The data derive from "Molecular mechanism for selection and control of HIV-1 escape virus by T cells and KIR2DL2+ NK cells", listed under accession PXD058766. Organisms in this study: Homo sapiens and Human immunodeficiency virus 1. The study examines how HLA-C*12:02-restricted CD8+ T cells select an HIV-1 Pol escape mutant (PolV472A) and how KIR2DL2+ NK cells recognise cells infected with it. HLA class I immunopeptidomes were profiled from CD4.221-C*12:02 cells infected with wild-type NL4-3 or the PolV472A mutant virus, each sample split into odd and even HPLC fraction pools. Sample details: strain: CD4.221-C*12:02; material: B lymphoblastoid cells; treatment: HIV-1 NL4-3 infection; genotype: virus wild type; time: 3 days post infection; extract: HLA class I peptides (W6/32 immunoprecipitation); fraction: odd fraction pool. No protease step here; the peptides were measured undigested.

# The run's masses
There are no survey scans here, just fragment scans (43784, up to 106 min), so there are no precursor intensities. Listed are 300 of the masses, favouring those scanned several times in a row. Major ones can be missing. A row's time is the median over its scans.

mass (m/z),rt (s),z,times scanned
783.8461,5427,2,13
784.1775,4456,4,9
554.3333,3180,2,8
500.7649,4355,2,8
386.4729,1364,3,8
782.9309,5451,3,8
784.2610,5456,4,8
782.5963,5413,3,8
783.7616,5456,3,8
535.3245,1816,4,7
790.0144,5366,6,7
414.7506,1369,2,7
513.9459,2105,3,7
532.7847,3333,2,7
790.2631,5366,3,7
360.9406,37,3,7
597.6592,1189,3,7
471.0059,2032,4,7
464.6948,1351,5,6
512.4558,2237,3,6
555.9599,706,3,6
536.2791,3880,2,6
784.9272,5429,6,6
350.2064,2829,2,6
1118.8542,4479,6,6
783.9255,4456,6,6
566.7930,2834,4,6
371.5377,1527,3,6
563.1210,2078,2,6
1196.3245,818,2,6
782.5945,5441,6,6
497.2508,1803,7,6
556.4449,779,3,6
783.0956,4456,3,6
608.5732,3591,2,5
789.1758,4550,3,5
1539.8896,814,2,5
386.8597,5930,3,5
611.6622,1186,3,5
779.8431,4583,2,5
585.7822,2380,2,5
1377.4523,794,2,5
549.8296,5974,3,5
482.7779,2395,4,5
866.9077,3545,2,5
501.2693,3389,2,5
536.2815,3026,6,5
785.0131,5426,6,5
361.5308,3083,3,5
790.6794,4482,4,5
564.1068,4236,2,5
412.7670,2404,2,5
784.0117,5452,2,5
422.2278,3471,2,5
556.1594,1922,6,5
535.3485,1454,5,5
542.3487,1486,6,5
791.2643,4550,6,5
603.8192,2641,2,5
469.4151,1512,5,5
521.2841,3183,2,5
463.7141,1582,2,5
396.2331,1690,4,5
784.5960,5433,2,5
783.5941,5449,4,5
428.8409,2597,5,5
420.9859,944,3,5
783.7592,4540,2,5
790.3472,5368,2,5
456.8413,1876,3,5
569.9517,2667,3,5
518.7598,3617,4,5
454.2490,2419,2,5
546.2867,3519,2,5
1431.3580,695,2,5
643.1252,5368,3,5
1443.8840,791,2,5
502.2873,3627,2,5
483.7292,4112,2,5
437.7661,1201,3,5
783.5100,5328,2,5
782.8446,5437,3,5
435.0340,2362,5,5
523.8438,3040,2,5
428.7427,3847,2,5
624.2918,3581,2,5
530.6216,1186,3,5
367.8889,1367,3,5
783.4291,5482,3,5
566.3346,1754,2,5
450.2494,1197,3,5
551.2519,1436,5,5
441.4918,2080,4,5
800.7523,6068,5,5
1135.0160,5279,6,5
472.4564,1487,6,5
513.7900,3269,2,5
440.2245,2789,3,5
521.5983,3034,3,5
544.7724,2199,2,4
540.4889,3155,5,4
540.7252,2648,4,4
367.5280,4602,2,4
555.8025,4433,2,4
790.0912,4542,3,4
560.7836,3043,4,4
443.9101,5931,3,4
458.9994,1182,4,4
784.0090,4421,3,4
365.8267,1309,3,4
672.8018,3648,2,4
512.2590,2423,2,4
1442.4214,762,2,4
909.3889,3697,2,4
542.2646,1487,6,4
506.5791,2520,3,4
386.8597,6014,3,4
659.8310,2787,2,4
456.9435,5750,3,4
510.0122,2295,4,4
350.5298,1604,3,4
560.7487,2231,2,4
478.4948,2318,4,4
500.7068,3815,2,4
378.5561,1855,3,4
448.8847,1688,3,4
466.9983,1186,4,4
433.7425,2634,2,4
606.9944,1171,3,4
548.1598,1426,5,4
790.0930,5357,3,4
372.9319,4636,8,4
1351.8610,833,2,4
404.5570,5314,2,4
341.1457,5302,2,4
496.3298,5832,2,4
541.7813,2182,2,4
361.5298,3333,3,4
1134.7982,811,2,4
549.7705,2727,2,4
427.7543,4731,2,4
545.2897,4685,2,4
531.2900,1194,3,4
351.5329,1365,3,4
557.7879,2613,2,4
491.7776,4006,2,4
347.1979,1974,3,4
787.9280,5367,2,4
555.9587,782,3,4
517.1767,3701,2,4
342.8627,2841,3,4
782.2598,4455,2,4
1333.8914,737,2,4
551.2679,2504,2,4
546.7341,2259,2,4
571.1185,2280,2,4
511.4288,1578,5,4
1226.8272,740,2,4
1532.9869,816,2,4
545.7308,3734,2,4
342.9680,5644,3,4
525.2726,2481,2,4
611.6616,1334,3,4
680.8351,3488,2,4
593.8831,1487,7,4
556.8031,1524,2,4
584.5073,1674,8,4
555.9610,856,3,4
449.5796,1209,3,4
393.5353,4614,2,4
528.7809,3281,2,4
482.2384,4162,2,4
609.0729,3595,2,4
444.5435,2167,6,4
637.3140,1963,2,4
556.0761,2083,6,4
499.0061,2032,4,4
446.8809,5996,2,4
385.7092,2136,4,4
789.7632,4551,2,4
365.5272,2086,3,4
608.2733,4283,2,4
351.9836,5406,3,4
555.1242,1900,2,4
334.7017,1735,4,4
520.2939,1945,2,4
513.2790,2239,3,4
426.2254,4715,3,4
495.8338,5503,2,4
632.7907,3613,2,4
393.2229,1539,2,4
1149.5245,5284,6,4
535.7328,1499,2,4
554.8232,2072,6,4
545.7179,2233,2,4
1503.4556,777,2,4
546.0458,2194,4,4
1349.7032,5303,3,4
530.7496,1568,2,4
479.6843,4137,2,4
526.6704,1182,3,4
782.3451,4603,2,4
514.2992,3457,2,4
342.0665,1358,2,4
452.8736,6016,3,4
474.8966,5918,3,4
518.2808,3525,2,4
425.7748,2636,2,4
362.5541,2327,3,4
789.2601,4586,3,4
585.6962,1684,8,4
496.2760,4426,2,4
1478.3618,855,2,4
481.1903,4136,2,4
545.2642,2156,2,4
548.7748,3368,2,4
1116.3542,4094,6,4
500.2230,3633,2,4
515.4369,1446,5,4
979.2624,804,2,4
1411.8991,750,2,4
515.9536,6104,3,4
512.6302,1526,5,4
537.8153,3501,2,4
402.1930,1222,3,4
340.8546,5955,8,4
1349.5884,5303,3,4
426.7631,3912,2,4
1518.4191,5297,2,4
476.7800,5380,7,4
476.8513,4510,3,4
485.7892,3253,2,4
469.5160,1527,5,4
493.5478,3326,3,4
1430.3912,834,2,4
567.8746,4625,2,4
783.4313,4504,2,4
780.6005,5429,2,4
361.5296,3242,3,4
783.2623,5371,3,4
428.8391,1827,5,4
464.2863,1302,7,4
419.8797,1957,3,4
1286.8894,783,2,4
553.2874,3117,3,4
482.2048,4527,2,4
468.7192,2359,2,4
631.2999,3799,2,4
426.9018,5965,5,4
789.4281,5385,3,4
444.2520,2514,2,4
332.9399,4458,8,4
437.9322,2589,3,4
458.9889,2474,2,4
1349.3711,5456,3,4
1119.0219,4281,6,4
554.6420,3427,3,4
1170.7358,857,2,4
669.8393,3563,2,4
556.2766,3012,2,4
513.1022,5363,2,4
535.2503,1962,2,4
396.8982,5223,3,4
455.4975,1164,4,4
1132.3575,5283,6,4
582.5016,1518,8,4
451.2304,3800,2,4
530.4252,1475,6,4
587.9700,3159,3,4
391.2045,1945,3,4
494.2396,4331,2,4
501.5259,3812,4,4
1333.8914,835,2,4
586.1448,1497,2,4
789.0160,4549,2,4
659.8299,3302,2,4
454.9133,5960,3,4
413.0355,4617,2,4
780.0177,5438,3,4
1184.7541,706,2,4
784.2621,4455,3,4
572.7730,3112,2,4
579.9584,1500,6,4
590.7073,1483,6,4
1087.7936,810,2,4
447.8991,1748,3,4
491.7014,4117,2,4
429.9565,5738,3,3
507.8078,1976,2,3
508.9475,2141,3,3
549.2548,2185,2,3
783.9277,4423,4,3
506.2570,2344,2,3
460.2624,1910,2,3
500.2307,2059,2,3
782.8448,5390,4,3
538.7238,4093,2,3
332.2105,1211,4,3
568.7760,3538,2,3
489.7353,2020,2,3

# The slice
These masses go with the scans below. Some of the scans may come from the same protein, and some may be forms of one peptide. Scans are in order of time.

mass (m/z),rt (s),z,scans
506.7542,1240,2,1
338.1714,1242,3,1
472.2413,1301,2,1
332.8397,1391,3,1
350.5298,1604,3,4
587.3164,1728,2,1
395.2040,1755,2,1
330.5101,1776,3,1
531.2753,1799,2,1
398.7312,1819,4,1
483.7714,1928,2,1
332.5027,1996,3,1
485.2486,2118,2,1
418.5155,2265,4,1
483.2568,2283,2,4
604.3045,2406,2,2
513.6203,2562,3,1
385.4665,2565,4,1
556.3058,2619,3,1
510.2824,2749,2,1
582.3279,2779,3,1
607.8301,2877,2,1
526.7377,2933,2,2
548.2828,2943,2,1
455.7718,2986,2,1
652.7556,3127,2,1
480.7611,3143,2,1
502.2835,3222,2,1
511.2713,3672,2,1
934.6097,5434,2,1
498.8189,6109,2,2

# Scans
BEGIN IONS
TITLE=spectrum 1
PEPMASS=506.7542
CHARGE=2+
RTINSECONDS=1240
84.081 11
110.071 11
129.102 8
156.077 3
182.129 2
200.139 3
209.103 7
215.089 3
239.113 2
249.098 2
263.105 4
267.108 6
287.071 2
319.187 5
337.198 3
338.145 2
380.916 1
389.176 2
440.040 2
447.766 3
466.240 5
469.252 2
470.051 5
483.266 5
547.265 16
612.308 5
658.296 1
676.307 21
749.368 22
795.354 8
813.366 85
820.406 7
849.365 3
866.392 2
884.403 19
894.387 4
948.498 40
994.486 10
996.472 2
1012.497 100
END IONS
Candidate: KAHEGARPM[+15.9949], very high, 99%
From: Coronin-1C (CORO1C, Q9ULV4) (or a close relative)
Ion assignments:
| m/z | ion |
|---|---|
| 263.105 | y2 |
| 547.265 | y5 |
| 676.307 | y6 |
| 813.366 | y7 |
| 884.403 | y8 |
| 200.139 | b2 |
| 337.198 | b3 |
| 466.240 | b4 |
| 483.266 | y5-CH4SO |
| 612.308 | y6-CH4SO |
| 658.296 | y6-H2O |
| 749.368 | y7-CH4SO |
| 795.354 | y7-H2O |
| 820.406 | y8-CH4SO |
| 866.392 | y8-H2O |
| 182.129 | b2-H2O |
| 319.187 | b3-H2O |
| 1012.497 | precursor |
| 209.103 | int AH |
| 239.113 | int HE-CO |
| 249.098 | int HE-H2O |
| 267.108 | int HE |
| 338.145 | int AHE |
| 84.081 | imm K-NH3 |
| 110.071 | imm H |

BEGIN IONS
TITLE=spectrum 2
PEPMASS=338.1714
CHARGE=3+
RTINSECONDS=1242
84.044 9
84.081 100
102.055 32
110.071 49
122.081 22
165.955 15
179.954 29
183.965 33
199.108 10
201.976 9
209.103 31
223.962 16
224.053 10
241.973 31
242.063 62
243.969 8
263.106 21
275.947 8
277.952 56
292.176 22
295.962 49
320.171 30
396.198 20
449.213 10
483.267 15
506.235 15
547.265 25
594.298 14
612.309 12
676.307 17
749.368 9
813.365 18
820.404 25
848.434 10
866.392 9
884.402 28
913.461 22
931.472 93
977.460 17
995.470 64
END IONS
Same neutral mass as scan 1, in a different charge state and at about the same time. Recurring here: scan 1's y2, y5, y6, y7 and y8.
Candidate: KAHEGARPM[+15.9949], very high, 99%
From: Coronin-1C (CORO1C, Q9ULV4) (or a close relative)
Ion assignments:
| m/z | ion |
|---|---|
| 263.106 | y2 |
| 547.265 | y5 |
| 676.307 | y6 |
| 813.365 | y7 |
| 884.402 | y8 |
| 594.298 | b6 |
| 199.108 | y2-CH4SO |
| 483.267 | y5-CH4SO |
| 612.309 | y6-CH4SO |
| 749.368 | y7-CH4SO |
| 820.404 | y8-CH4SO |
| 866.392 | y8-H2O |
| 320.171 | b3-NH3 |
| 449.213 | b4-NH3 |
| 506.235 | b5-NH3 |
| 84.044 | imm E-H2O |
| 84.081 | imm K-NH3 |
| 102.055 | imm E |
| 110.071 | imm H |

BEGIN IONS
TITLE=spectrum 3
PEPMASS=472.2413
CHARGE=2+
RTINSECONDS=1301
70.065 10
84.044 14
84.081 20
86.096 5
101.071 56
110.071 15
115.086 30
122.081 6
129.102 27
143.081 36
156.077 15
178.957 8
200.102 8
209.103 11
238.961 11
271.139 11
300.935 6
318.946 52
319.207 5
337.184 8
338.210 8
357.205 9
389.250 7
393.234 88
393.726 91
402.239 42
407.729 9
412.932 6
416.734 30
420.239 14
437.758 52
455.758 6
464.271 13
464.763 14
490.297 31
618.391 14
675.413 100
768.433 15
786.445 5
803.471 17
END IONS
Candidate: HAAPSPVQH, very low, 35%; none of these, moderate, 65%
From: Ataxin-2-like protein (ATXN2L, Q8WWM7), if the peptide is right
Ion assignments:
| m/z | ion |
|---|---|
| 156.077 | y1 |
| 209.103 | b2 |
| 70.065 | imm P |
| 84.044 | imm Q-NH3 |
| 101.071 | imm Q |
| 110.071 | imm H |

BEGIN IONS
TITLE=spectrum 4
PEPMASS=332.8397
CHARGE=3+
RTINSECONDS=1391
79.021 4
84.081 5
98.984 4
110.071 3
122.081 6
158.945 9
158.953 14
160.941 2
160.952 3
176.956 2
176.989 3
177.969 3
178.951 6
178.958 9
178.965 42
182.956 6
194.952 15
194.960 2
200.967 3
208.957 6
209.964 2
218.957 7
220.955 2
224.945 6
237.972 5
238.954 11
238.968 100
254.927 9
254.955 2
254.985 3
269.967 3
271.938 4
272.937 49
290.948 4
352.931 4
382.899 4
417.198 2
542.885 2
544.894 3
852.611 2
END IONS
Candidate: KAHEGARPM, low, 50%; TTKATSSMGI, very low, 5%; none of these, low, 45%
More than one sequence is compatible with the scan.
From: Coronin-1C (CORO1C, Q9ULV4) (or a close relative), if the peptide is right
Ion assignments, taking the likeliest candidate:
| m/z | ion |
|---|---|
| 84.081 | imm K-NH3 |
| 110.071 | imm H |

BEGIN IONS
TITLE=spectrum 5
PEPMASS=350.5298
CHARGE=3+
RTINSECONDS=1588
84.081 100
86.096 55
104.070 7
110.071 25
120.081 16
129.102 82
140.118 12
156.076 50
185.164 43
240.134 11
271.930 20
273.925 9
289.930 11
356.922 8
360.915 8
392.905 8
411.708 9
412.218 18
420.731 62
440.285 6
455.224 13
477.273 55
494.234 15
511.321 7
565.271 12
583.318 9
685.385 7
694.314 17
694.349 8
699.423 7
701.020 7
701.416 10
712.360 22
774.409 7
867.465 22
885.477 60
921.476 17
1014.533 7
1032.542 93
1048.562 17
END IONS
Candidate: KVKEAGRDF, high, 90%
From: Mitochondrial import inner membrane translocase subunit Tim21 (TIMM21, Q9BVV7)
Ion assignments:
| m/z | ion |
|---|---|
| 494.234 | y4 |
| 565.271 | y5 |
| 694.314 | y6 |
| 411.708 | y7++ |
| 921.476 | y8 |
| 867.465 | b8-NH3 |
| 84.081 | imm K-NH3 |
| 120.081 | imm F |

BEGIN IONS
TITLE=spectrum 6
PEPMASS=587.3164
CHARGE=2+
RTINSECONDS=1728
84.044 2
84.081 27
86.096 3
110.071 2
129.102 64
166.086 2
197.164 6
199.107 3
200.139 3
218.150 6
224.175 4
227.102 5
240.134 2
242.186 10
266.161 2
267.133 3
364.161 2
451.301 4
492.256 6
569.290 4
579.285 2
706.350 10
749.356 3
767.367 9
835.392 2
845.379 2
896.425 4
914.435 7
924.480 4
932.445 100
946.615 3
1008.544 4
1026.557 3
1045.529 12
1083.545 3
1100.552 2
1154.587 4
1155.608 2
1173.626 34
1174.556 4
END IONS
Candidate: KLPEHKSSTF, very high, 99%
From: ERI1 exoribonuclease 2 (ERI2, A8K979)
Ion assignments:
| m/z | ion |
|---|---|
| 166.086 | y1 |
| 267.133 | y2 |
| 569.290 | y5 |
| 706.350 | y6 |
| 835.392 | y7 |
| 932.445 | y8 |
| 1045.529 | y9 |
| 242.186 | b2 |
| 1008.544 | b9 |
| 914.435 | y8-H2O |
| 224.175 | b2-H2O |
| 1173.626 | precursor |
| 199.107 | int PE-CO |
| 227.102 | int PE |
| 266.161 | int HK |
| 364.161 | int PEH |
| 492.256 | int PEHK |
| 579.285 | int PEHKS |
| 84.044 | imm E-H2O |
| 84.081 | imm K-NH3 |
| 86.096 | imm L/I |
| 110.071 | imm H |

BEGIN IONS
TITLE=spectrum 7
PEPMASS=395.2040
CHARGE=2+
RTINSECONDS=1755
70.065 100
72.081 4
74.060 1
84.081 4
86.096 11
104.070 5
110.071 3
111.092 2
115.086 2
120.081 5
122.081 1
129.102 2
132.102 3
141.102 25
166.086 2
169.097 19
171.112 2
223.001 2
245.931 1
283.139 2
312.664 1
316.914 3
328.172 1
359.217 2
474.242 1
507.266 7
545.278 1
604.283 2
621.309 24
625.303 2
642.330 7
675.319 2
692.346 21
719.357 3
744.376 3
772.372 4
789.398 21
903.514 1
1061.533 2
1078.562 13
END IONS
Candidate: PANGRQF, moderate, 65%; none of these, very low, 35%
Ion assignments:
| m/z | ion |
|---|---|
| 166.086 | y1 |
| 507.266 | y4 |
| 621.309 | y5 |
| 692.346 | y6 |
| 169.097 | b2 |
| 283.139 | b3 |
| 312.664 | b6++ |
| 604.283 | y5-NH3 |
| 675.319 | y6-NH3 |
| 141.102 | a2 |
| 789.398 | precursor |
| 328.172 | int NGR |
| 70.065 | imm P |
| 120.081 | imm F |

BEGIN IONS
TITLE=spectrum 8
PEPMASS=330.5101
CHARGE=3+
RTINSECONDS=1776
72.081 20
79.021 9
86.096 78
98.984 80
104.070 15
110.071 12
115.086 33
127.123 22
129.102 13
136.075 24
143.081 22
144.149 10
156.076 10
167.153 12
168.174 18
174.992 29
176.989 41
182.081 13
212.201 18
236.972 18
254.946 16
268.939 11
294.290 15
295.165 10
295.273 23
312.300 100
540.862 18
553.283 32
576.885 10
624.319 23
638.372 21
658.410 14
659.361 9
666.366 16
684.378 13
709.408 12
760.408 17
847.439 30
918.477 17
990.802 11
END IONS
Candidate: AASTARHLY, very high, 99%
From: Small ribosomal subunit protein eS19 (RPS19, P39019)
Ion assignments:
| m/z | ion |
|---|---|
| 182.081 | y1 |
| 295.165 | y2 |
| 659.361 | y5 |
| 760.408 | y6 |
| 847.439 | y7 |
| 918.477 | y8 |
| 143.081 | b2 |
| 115.086 | a2 |
| 86.096 | imm L/I |
| 110.071 | imm H |
| 136.075 | imm Y |

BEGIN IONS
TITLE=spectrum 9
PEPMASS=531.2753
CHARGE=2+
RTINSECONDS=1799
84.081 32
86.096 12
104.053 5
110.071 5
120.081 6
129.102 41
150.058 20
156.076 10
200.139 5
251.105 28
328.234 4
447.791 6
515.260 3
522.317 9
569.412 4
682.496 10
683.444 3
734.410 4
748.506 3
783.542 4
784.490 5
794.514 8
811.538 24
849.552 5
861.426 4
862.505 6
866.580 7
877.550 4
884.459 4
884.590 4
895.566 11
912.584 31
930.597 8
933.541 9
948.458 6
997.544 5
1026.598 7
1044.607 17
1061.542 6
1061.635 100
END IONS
Candidate: LSM[+15.9949]AKPVYH, high, 90%
From: U5 small nuclear ribonucleoprotein 200 kDa helicase (SNRNP200, O75643)
Ion assignments:
| m/z | ion |
|---|---|
| 156.076 | y1 |
| 515.260 | y4 |
| 861.426 | y7 |
| 948.458 | y8 |
| 884.459 | y8-CH4SO |
| 1061.542 | precursor |
| 84.081 | imm K-NH3 |
| 86.096 | imm L/I |
| 104.053 | imm M |
| 110.071 | imm H |
Probably mixed in: KAKKIIETM, 2+, precursor 531.32. Ions: y1 150.058, b2 200.139, y2 251.105, b3 328.234, b5 569.412, b6 682.496, y6 734.410, b7 811.538, y7 862.505, b8 912.584, y8 933.541

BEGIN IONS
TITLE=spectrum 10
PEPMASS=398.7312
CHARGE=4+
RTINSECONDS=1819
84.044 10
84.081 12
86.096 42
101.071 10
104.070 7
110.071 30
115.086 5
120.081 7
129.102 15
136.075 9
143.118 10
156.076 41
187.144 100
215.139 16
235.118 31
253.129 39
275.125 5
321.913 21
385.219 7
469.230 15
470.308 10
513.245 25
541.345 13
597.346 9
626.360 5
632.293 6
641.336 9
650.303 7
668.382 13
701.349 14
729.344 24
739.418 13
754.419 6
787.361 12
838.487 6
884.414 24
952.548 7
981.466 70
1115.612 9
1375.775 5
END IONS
Candidate: LDRIAGQVAAANKKH, very high, 99%
From: Small ribosomal subunit protein eS19 (RPS19, P39019)
Ion assignments:
| m/z | ion |
|---|---|
| 156.076 | y1 |
| 597.346 | y5 |
| 668.382 | y6 |
| 739.418 | y7 |
| 838.487 | y8 |
| 385.219 | b3 |
| 626.360 | b6 |
| 754.419 | b7 |
| 84.044 | imm Q-NH3 |
| 84.081 | imm K-NH3 |
| 86.096 | imm L/I |
| 101.071 | imm Q |
| 110.071 | imm H |

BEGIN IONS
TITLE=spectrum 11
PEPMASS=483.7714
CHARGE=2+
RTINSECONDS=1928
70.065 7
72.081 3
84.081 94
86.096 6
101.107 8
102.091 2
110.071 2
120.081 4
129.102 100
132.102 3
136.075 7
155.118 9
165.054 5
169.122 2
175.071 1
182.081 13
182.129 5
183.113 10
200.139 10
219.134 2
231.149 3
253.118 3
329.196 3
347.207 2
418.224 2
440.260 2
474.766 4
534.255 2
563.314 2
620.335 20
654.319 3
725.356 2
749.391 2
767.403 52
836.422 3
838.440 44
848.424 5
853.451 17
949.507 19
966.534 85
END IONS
Candidate: KAFGTRSSL, very high, 99%
From: Zinc finger protein 557 (ZNF557, Q8N988)
Ion assignments:
| m/z | ion |
|---|---|
| 132.102 | y1 |
| 219.134 | y2 |
| 563.314 | y5 |
| 620.335 | y6 |
| 767.403 | y7 |
| 838.440 | y8 |
| 200.139 | b2 |
| 347.207 | b3 |
| 418.224 | b8++ |
| 749.391 | y7-H2O |
| 182.129 | b2-H2O |
| 183.113 | b2-NH3 |
| 329.196 | b3-H2O |
| 101.107 | a1 |
| 474.766 | precursor-H2O++ |
| 966.534 | precursor |
| 84.081 | imm K-NH3 |
| 86.096 | imm L/I |
| 120.081 | imm F |

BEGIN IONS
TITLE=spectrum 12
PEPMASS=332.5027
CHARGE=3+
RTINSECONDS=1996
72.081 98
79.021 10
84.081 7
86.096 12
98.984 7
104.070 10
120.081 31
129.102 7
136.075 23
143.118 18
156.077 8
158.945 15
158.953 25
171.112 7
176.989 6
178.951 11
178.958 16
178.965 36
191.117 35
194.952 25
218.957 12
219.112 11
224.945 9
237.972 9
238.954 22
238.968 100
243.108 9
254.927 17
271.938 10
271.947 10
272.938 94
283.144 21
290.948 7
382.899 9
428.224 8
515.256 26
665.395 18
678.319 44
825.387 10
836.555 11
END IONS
Candidate: VAFYSGKSH, very high, 99%
From: Zinc finger protein 211 (ZNF211, Q13398)
Ion assignments:
| m/z | ion |
|---|---|
| 156.077 | y1 |
| 243.108 | y2 |
| 428.224 | y4 |
| 515.256 | y5 |
| 678.319 | y6 |
| 825.387 | y7 |
| 171.112 | b2 |
| 143.118 | a2 |
| 72.081 | imm V |
| 84.081 | imm K-NH3 |
| 120.081 | imm F |
| 136.075 | imm Y |

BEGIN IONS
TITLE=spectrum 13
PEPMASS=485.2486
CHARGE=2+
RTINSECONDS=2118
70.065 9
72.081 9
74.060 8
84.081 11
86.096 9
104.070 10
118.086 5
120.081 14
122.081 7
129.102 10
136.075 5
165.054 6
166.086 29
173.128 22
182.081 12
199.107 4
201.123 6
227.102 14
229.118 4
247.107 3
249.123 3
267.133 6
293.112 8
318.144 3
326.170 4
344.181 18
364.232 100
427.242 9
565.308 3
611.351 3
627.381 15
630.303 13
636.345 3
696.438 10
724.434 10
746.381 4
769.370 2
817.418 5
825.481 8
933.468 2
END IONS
Candidate: TVKEASSTF, low, 60%; none of these, low, 40%
From: Interleukin-1 receptor type 2 (IL1R2, P27930), if the peptide is right
Ion assignments:
| m/z | ion |
|---|---|
| 166.086 | y1 |
| 267.133 | y2 |
| 769.370 | y7 |
| 201.123 | b2 |
| 249.123 | y2-H2O |
| 74.060 | a1 |
| 173.128 | a2 |
| 72.081 | imm V |
| 84.081 | imm K-NH3 |
| 120.081 | imm F |

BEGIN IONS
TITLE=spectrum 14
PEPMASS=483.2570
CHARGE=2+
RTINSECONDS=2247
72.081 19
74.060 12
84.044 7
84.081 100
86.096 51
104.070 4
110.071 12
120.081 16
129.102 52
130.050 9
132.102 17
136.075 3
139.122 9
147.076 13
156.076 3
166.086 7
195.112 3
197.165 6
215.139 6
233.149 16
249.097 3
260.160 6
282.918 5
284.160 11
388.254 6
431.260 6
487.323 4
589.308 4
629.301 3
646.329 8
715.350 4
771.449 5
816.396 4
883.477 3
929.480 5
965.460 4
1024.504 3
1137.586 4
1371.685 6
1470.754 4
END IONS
Candidate: KAFNQGSTL, very high, 99%
From: Zinc finger protein 616 (ZNF616, Q08AN1) (or a close relative)
Ion assignments:
| m/z | ion |
|---|---|
| 132.102 | y1 |
| 233.149 | y2 |
| 589.308 | b5 |
| 646.329 | b6 |
| 215.139 | y2-H2O |
| 629.301 | b6-NH3 |
| 715.350 | b7-H2O |
| 816.396 | b8-H2O |
| 74.060 | imm T |
| 84.044 | imm Q-NH3 |
| 84.081 | imm K-NH3 |
| 86.096 | imm L/I |
| 120.081 | imm F |

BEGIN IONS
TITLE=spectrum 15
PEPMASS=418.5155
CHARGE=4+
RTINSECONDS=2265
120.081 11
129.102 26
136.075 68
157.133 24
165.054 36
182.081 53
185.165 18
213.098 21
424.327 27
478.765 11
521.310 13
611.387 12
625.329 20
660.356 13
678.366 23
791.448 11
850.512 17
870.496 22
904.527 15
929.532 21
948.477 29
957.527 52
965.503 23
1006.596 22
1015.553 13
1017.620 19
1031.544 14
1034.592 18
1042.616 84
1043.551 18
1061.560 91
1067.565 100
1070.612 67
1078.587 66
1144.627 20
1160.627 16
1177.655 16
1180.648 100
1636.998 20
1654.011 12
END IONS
Candidate: KKVIGQLLLHTVKHG, high, 90%
From: E3 ubiquitin-protein ligase RNF149 (RNF149, Q8NC42)
Ion assignments:
| m/z | ion |
|---|---|
| 213.098 | y2 |
| 678.366 | y6 |
| 791.448 | y7 |
| 904.527 | y8 |
| 1017.620 | y9 |
| 129.102 | b2++ |
| 660.356 | y6-H2O |

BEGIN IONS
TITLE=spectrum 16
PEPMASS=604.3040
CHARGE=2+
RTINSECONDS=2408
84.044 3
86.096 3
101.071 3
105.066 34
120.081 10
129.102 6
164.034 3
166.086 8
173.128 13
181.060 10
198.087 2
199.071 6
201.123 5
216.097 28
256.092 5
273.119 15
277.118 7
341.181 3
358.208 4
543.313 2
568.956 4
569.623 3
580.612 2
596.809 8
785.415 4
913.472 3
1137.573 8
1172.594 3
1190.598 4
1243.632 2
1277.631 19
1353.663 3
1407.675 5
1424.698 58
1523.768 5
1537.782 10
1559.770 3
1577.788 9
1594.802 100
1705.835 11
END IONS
Candidate: TVKDVNQQEF, high, 90%
From: Small ribosomal subunit protein eS19 (RPS19, P39019)
Ion assignments:
| m/z | ion |
|---|---|
| 166.086 | y1 |
| 201.123 | b2 |
| 543.313 | b5 |
| 785.415 | b7 |
| 913.472 | b8 |
| 277.118 | y2-H2O |
| 173.128 | a2 |
| 84.044 | imm E-H2O |
| 101.071 | imm Q |
| 120.081 | imm F |

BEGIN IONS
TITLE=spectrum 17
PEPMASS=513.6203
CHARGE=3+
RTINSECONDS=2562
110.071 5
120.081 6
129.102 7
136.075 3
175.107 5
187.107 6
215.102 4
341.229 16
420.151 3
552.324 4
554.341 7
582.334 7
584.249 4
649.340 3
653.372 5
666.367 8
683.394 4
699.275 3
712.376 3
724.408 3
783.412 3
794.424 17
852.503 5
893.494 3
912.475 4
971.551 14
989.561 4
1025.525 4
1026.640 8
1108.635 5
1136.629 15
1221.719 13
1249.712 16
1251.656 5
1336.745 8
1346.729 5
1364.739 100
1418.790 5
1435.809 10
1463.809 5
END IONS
Candidate: APRSGLAAKHFIDVG, very high, 99%
From: Deoxyuridine 5'-triphosphate nucleotidohydrolase, mitochondrial (DUT, P33316)
Ion assignments:
| m/z | ion |
|---|---|
| 175.107 | y2 |
| 582.334 | b6 |
| 653.372 | b7 |
| 724.408 | b8 |
| 852.503 | b9 |
| 989.561 | b10 |
| 1136.629 | b11 |
| 1249.712 | b12 |
| 1364.739 | b13 |
| 1463.809 | b14 |
| 971.551 | b10-H2O |
| 1346.729 | b13-H2O |
| 554.341 | a6 |
| 1108.635 | a11 |
| 1221.719 | a12 |
| 1336.745 | a13 |
| 1435.809 | a14 |
| 187.107 | int DV-CO |
| 215.102 | int DV |
| 110.071 | imm H |
| 120.081 | imm F |

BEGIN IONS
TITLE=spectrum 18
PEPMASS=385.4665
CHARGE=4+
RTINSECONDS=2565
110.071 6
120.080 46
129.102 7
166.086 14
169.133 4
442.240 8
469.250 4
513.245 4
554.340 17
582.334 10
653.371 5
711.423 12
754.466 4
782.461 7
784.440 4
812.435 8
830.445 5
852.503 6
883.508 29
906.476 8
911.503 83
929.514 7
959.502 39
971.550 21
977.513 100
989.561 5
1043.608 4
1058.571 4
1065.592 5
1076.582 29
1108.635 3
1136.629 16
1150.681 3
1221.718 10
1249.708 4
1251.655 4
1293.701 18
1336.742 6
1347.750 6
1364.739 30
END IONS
Same neutral mass as scan 17, in a different charge state and at about the same time. The peaks in common include scan 17's b6, b7, b9, b10, b11, b12 and b13.
Candidate: APRSGLAAKHFIDVG, very high, 99%
From: Deoxyuridine 5'-triphosphate nucleotidohydrolase, mitochondrial (DUT, P33316)
Ion assignments:
| m/z | ion |
|---|---|
| 469.250 | b5 |
| 582.334 | b6 |
| 653.371 | b7 |
| 852.503 | b9 |
| 989.561 | b10 |
| 1136.629 | b11 |
| 1249.708 | b12 |
| 1364.739 | b13 |
| 971.550 | b10-H2O |
| 554.340 | a6 |
| 1108.635 | a11 |
| 1221.718 | a12 |
| 1336.742 | a13 |
| 513.245 | int HFID |
| 110.071 | imm H |
| 120.080 | imm F |

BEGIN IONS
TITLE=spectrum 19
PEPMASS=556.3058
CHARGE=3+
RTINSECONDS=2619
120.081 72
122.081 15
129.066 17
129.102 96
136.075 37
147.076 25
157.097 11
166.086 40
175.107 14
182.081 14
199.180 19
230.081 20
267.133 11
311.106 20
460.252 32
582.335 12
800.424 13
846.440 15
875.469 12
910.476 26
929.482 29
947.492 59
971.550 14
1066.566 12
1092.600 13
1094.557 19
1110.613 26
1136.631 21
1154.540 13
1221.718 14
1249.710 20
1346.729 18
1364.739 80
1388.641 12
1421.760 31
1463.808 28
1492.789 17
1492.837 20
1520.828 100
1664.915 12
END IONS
Compared with scan 17, this peptide measures about 128.06 Da heavier. The peaks in common include that scan's b6, b11, b12, b13 and b14.
Candidate: APRSGLAAKHFIDVGAG, high, 90%
From: Deoxyuridine 5'-triphosphate nucleotidohydrolase, mitochondrial (DUT, P33316)
Ion assignments:
| m/z | ion |
|---|---|
| 147.076 | y2 |
| 582.335 | b6 |
| 1136.631 | b11 |
| 1249.710 | b12 |
| 1364.739 | b13 |
| 1463.808 | b14 |
| 1520.828 | b15 |
| 129.066 | y2-H2O |
| 971.550 | b10-H2O |
| 1346.729 | b13-H2O |
| 1221.718 | a12 |
| 1492.837 | a15 |
| 120.081 | imm F |

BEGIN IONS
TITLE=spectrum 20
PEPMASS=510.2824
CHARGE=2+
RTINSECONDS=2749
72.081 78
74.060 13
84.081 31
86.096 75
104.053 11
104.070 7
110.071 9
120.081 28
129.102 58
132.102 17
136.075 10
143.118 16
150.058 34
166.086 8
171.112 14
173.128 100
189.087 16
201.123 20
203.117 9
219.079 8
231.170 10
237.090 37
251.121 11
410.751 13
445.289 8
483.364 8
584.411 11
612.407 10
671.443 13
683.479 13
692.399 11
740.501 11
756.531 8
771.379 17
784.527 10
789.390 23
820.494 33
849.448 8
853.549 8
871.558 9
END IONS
Candidate: VAM[+15.9949]ERVSVL, high, 90%
From: Huntingtin (HTT, P42858)
Ion assignments:
| m/z | ion |
|---|---|
| 132.102 | y1 |
| 231.170 | y2 |
| 849.448 | y7 |
| 171.112 | b2 |
| 789.390 | b7 |
| 771.379 | b7-H2O |
| 143.118 | a2 |
| 72.081 | imm V |
| 86.096 | imm L/I |
| 104.053 | imm M |

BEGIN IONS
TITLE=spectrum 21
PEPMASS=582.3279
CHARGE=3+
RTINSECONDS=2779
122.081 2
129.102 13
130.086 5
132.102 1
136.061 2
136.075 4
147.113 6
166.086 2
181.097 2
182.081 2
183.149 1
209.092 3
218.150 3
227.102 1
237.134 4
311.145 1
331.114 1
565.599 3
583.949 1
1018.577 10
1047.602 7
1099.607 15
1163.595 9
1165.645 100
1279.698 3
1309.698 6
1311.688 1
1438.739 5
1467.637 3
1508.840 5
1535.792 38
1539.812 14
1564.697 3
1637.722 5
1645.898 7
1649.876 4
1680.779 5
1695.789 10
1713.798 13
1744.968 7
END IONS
Candidate: VHNTLSFQTLRTTVK, low, 60%; none of these, low, 40%
From: Interleukin-1 receptor type 2 (IL1R2, P27930), if the peptide is right
Ion assignments:
| m/z | ion |
|---|---|
| 147.113 | y1 |
| 1508.840 | y13 |
| 1645.898 | y14 |
| 237.134 | b2 |
| 129.102 | y1-H2O |
| 130.086 | y1-NH3 |
| 1279.698 | b11-H2O |
| 1744.968 | precursor |

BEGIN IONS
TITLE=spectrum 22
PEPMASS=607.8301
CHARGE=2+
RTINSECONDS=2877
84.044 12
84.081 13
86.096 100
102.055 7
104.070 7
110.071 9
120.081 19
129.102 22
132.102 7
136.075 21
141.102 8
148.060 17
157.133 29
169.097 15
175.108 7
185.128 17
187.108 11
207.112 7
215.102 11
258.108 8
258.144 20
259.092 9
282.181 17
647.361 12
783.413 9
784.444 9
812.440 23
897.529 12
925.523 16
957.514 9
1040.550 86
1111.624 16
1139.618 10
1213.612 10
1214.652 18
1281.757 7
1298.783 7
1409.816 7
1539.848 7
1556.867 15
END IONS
Compared with scan 18, this peptide measures about 324.19 Da lighter. Shifted by that mass: scan 18's b6 to 258.144 (b3 here), b11 to 812.440 (b8 here), b12 to 925.523 (b9 here), b13 to 1040.550 (b10 here).
Candidate: SGLAAKHFIDVG, high, 90%
From: Deoxyuridine 5'-triphosphate nucleotidohydrolase, mitochondrial (DUT, P33316)
Ion assignments:
| m/z | ion |
|---|---|
| 175.108 | y2 |
| 957.514 | y9 |
| 258.144 | b3 |
| 812.440 | b8 |
| 925.523 | b9 |
| 1040.550 | b10 |
| 1139.618 | b11 |
| 647.361 | b7-H2O |
| 784.444 | a8 |
| 897.529 | a9 |
| 1111.624 | a11 |
| 1214.652 | precursor |
| 157.133 | int LA-CO |
| 185.128 | int LA |
| 187.108 | int DV-CO |
| 215.102 | int DV |
| 84.081 | imm K-NH3 |
| 86.096 | imm L/I |
| 110.071 | imm H |
| 120.081 | imm F |

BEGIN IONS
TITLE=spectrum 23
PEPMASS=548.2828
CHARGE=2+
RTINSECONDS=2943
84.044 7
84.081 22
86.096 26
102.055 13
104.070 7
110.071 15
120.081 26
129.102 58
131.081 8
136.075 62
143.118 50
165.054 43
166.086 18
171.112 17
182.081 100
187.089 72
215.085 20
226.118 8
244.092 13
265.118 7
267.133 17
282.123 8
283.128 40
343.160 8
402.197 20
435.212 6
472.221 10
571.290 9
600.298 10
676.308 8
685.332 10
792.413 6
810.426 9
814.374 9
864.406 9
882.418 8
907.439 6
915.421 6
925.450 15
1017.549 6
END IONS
Candidate: AVDGVHLHTF, very high, 99%
From: E3 ubiquitin-protein ligase TRIM4 (TRIM4, Q9C037)
Ion assignments:
| m/z | ion |
|---|---|
| 166.086 | y1 |
| 267.133 | y2 |
| 810.426 | y7 |
| 925.450 | y8 |
| 171.112 | b2 |
| 343.160 | b4 |
| 792.413 | y7-H2O |
| 907.439 | y8-H2O |
| 143.118 | a2 |
| 86.096 | imm L/I |
| 110.071 | imm H |
| 120.081 | imm F |

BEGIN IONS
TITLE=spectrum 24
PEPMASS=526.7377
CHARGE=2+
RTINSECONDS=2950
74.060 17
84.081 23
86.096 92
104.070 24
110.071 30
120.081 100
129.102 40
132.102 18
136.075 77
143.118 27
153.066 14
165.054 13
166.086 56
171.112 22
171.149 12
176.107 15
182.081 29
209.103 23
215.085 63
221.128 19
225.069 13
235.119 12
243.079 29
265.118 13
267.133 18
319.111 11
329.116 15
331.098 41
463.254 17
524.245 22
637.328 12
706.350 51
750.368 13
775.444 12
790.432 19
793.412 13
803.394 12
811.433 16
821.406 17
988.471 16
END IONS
Candidate: HAISDLSM[+15.9949]Y, very high, 99%
From: Kynurenine 3-monooxygenase (KMO, O15229)
Ion assignments:
| m/z | ion |
|---|---|
| 182.081 | y1 |
| 329.116 | y2 |
| 209.103 | b2 |
| 524.245 | b5 |
| 637.328 | b6 |
| 265.118 | y2-CH4SO |
| 706.350 | b7-H2O |
| 86.096 | imm L/I |
| 110.071 | imm H |
| 136.075 | imm Y |

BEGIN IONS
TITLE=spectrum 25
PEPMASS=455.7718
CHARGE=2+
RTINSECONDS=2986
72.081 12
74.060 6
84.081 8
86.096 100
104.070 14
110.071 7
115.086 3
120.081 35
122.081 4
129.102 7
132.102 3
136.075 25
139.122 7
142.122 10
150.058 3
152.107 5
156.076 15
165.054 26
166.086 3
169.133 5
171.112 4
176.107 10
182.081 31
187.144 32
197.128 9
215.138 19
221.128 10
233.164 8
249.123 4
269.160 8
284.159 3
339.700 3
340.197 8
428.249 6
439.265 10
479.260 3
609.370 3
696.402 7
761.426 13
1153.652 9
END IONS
Candidate: LTSGIVAIH, very high, 99%
From: 2-methoxy-6-polyprenyl-1,4-benzoquinol methylase, mitochondrial (COQ5, Q5HYK3)
Ion assignments:
| m/z | ion |
|---|---|
| 156.076 | y1 |
| 269.160 | y2 |
| 340.197 | y3 |
| 439.265 | y4 |
| 609.370 | y6 |
| 696.402 | y7 |
| 215.138 | b2 |
| 339.700 | y7-H2O++ |
| 197.128 | b2-H2O |
| 284.159 | b3-H2O |
| 187.144 | a2 |
| 171.112 | int GI |
| 72.081 | imm V |
| 74.060 | imm T |
| 86.096 | imm L/I |
| 110.071 | imm H |

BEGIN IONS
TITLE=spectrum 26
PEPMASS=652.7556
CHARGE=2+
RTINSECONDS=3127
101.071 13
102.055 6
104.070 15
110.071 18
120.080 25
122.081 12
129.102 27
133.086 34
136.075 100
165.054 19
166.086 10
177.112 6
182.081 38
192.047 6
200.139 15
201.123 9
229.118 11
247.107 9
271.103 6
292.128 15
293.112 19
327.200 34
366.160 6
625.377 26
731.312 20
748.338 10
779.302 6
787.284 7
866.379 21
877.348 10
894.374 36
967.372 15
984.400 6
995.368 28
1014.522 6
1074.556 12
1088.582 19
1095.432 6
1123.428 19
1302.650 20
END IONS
Candidate: not identified

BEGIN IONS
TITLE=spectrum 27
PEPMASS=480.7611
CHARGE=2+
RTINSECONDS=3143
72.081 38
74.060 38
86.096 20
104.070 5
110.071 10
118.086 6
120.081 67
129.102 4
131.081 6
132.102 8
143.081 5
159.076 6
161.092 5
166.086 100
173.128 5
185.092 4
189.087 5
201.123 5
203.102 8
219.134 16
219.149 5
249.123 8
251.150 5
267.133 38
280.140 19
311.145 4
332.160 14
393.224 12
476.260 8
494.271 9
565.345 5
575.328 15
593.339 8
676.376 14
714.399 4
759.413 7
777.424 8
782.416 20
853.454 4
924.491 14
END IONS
Candidate: AAIHTSLTF, very high, 98%
From: Olfactory receptor 10S1 (OR10S1, Q8NGN2)
Ion assignments:
| m/z | ion |
|---|---|
| 166.086 | y1 |
| 267.133 | y2 |
| 143.081 | b2 |
| 393.224 | b4 |
| 494.271 | b5 |
| 249.123 | y2-H2O |
| 476.260 | b5-H2O |
| 676.376 | b7-H2O |
| 777.424 | b8-H2O |
| 161.092 | int TS-CO |
| 173.128 | int SL-CO |
| 189.087 | int TS |
| 201.123 | int SL |
| 251.150 | int IH |
| 74.060 | imm T |
| 86.096 | imm L/I |
| 110.071 | imm H |
| 120.081 | imm F |

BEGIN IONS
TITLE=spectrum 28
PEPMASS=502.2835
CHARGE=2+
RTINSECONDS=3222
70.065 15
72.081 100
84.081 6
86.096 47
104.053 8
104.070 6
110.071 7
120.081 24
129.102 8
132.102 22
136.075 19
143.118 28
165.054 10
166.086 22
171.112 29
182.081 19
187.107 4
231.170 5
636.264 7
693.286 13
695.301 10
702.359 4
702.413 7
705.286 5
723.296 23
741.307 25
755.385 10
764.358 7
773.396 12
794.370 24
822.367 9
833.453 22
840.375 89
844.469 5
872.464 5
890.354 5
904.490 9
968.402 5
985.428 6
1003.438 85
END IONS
Compared with scan 20, this peptide measures about 16.00 Da lighter. Recurring here: scan 20's b2, y1 and y2. Shifted by that mass: scan 20's b7 to 773.396, y7 to 833.453.
Candidate: VAMERVSVL, very high, 99%
From: Huntingtin (HTT, P42858)
Ion assignments:
| m/z | ion |
|---|---|
| 132.102 | y1 |
| 231.170 | y2 |
| 702.413 | y6 |
| 833.453 | y7 |
| 904.490 | y8 |
| 171.112 | b2 |
| 773.396 | b7 |
| 872.464 | b8 |
| 755.385 | b7-H2O |
| 143.118 | a2 |
| 844.469 | a8 |
| 72.081 | imm V |
| 86.096 | imm L/I |
| 104.053 | imm M |

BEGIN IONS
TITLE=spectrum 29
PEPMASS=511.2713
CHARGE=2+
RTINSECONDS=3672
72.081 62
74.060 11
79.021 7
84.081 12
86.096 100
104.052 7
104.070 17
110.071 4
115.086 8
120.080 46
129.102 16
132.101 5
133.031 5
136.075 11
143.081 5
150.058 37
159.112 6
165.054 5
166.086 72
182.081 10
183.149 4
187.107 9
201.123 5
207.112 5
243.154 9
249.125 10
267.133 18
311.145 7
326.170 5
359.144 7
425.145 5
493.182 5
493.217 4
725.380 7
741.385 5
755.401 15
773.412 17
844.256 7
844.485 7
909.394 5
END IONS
Candidate: STRDILSVM, low, 60%; KGKGSEVSVM, very low, 10%; none of these, very low, 30%
More than one sequence is compatible with the scan.
From: Phosphorylase b kinase regulatory subunit alpha, liver isoform (PHKA2, P46019), if the peptide is right
Ion assignments, taking the likeliest candidate:
| m/z | ion |
|---|---|
| 150.058 | y1 |
| 249.125 | y2 |
| 773.412 | b7 |
| 755.401 | b7-H2O |
| 159.112 | int SV-CO |
| 187.107 | int SV |
| 201.123 | int LS |
| 72.081 | imm V |
| 74.060 | imm T |
| 86.096 | imm L/I |
| 104.052 | imm M |

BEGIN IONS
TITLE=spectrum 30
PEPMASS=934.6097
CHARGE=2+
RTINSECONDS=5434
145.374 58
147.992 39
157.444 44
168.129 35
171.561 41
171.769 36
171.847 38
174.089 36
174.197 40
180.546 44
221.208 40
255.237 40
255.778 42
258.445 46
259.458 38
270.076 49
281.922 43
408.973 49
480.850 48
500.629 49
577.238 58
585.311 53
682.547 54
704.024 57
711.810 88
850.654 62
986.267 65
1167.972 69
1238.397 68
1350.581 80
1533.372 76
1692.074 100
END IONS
Candidate: no peptide assigned

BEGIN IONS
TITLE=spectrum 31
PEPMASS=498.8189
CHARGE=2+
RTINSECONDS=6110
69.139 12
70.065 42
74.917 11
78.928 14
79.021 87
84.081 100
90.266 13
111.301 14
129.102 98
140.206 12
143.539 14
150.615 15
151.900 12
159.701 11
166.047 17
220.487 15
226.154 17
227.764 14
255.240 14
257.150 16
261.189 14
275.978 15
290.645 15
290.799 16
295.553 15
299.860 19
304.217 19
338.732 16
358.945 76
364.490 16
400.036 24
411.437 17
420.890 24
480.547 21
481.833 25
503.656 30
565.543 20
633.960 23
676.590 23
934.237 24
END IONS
Candidate: unknown

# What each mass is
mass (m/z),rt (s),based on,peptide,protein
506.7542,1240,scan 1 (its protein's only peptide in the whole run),KAHEGARPM[+15.9949],CORO1C (or a close relative) (rests on one peptide)
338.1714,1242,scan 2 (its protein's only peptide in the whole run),KAHEGARPM[+15.9949],CORO1C (or a close relative) (rests on one peptide)
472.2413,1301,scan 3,HAAPSPVQH (only a guess),"ATXN2L, if the peptide is right"
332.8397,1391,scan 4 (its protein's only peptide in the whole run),KAHEGARPM (only a guess),"CORO1C (or a close relative), if the peptide is right (rests on one peptide)"
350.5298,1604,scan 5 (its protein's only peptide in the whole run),KVKEAGRDF,TIMM21 (rests on one peptide)
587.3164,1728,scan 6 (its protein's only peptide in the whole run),KLPEHKSSTF,ERI2 (rests on one peptide)
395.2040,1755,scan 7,PANGRQF (uncertain),-
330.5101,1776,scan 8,AASTARHLY,RPS19
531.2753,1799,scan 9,LSM[+15.9949]AKPVYH,SNRNP200
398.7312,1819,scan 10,LDRIAGQVAAANKKH,RPS19
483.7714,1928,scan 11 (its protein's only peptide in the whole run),KAFGTRSSL,ZNF557 (rests on one peptide)
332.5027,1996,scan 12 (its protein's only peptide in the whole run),VAFYSGKSH,ZNF211 (rests on one peptide)
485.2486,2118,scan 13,TVKEASSTF (uncertain),"IL1R2, if the peptide is right"
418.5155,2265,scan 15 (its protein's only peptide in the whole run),KKVIGQLLLHTVKHG,RNF149 (rests on one peptide)
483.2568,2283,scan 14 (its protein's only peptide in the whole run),KAFNQGSTL,ZNF616 (or a close relative) (rests on one peptide)
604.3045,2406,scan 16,TVKDVNQQEF,RPS19
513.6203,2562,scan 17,APRSGLAAKHFIDVG,DUT
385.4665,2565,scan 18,APRSGLAAKHFIDVG,DUT
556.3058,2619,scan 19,APRSGLAAKHFIDVGAG,DUT
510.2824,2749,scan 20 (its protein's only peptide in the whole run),VAM[+15.9949]ERVSVL,HTT (rests on one peptide)
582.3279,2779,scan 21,VHNTLSFQTLRTTVK (uncertain),"IL1R2, if the peptide is right"
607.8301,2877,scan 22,SGLAAKHFIDVG,DUT
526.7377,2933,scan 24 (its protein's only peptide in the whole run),HAISDLSM[+15.9949]Y,KMO (rests on one peptide)
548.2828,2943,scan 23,AVDGVHLHTF,TRIM4
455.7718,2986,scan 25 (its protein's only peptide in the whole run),LTSGIVAIH,COQ5 (rests on one peptide)
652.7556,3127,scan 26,unassigned,-
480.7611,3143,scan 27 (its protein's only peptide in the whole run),AAIHTSLTF,OR10S1 (rests on one peptide)
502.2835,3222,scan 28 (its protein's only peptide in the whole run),VAMERVSVL,HTT (rests on one peptide)
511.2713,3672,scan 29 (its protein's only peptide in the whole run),STRDILSVM (uncertain),"PHKA2, if the peptide is right (rests on one peptide)"
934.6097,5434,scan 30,unassigned,-
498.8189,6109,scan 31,unassigned,-

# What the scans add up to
- Scans 8, 10 and 16: 3 peptides of Small ribosomal subunit protein eS19 (RPS19, P39019). These scans cover residues 5-14, 57-65 and 131-145 of its 145 residues.
- Scans 17, 18, 19 and 22: 3 peptides of Deoxyuridine 5'-triphosphate nucleotidohydrolase, mitochondrial (DUT, P33316). These scans cover residues 171-187 of its 252 residues.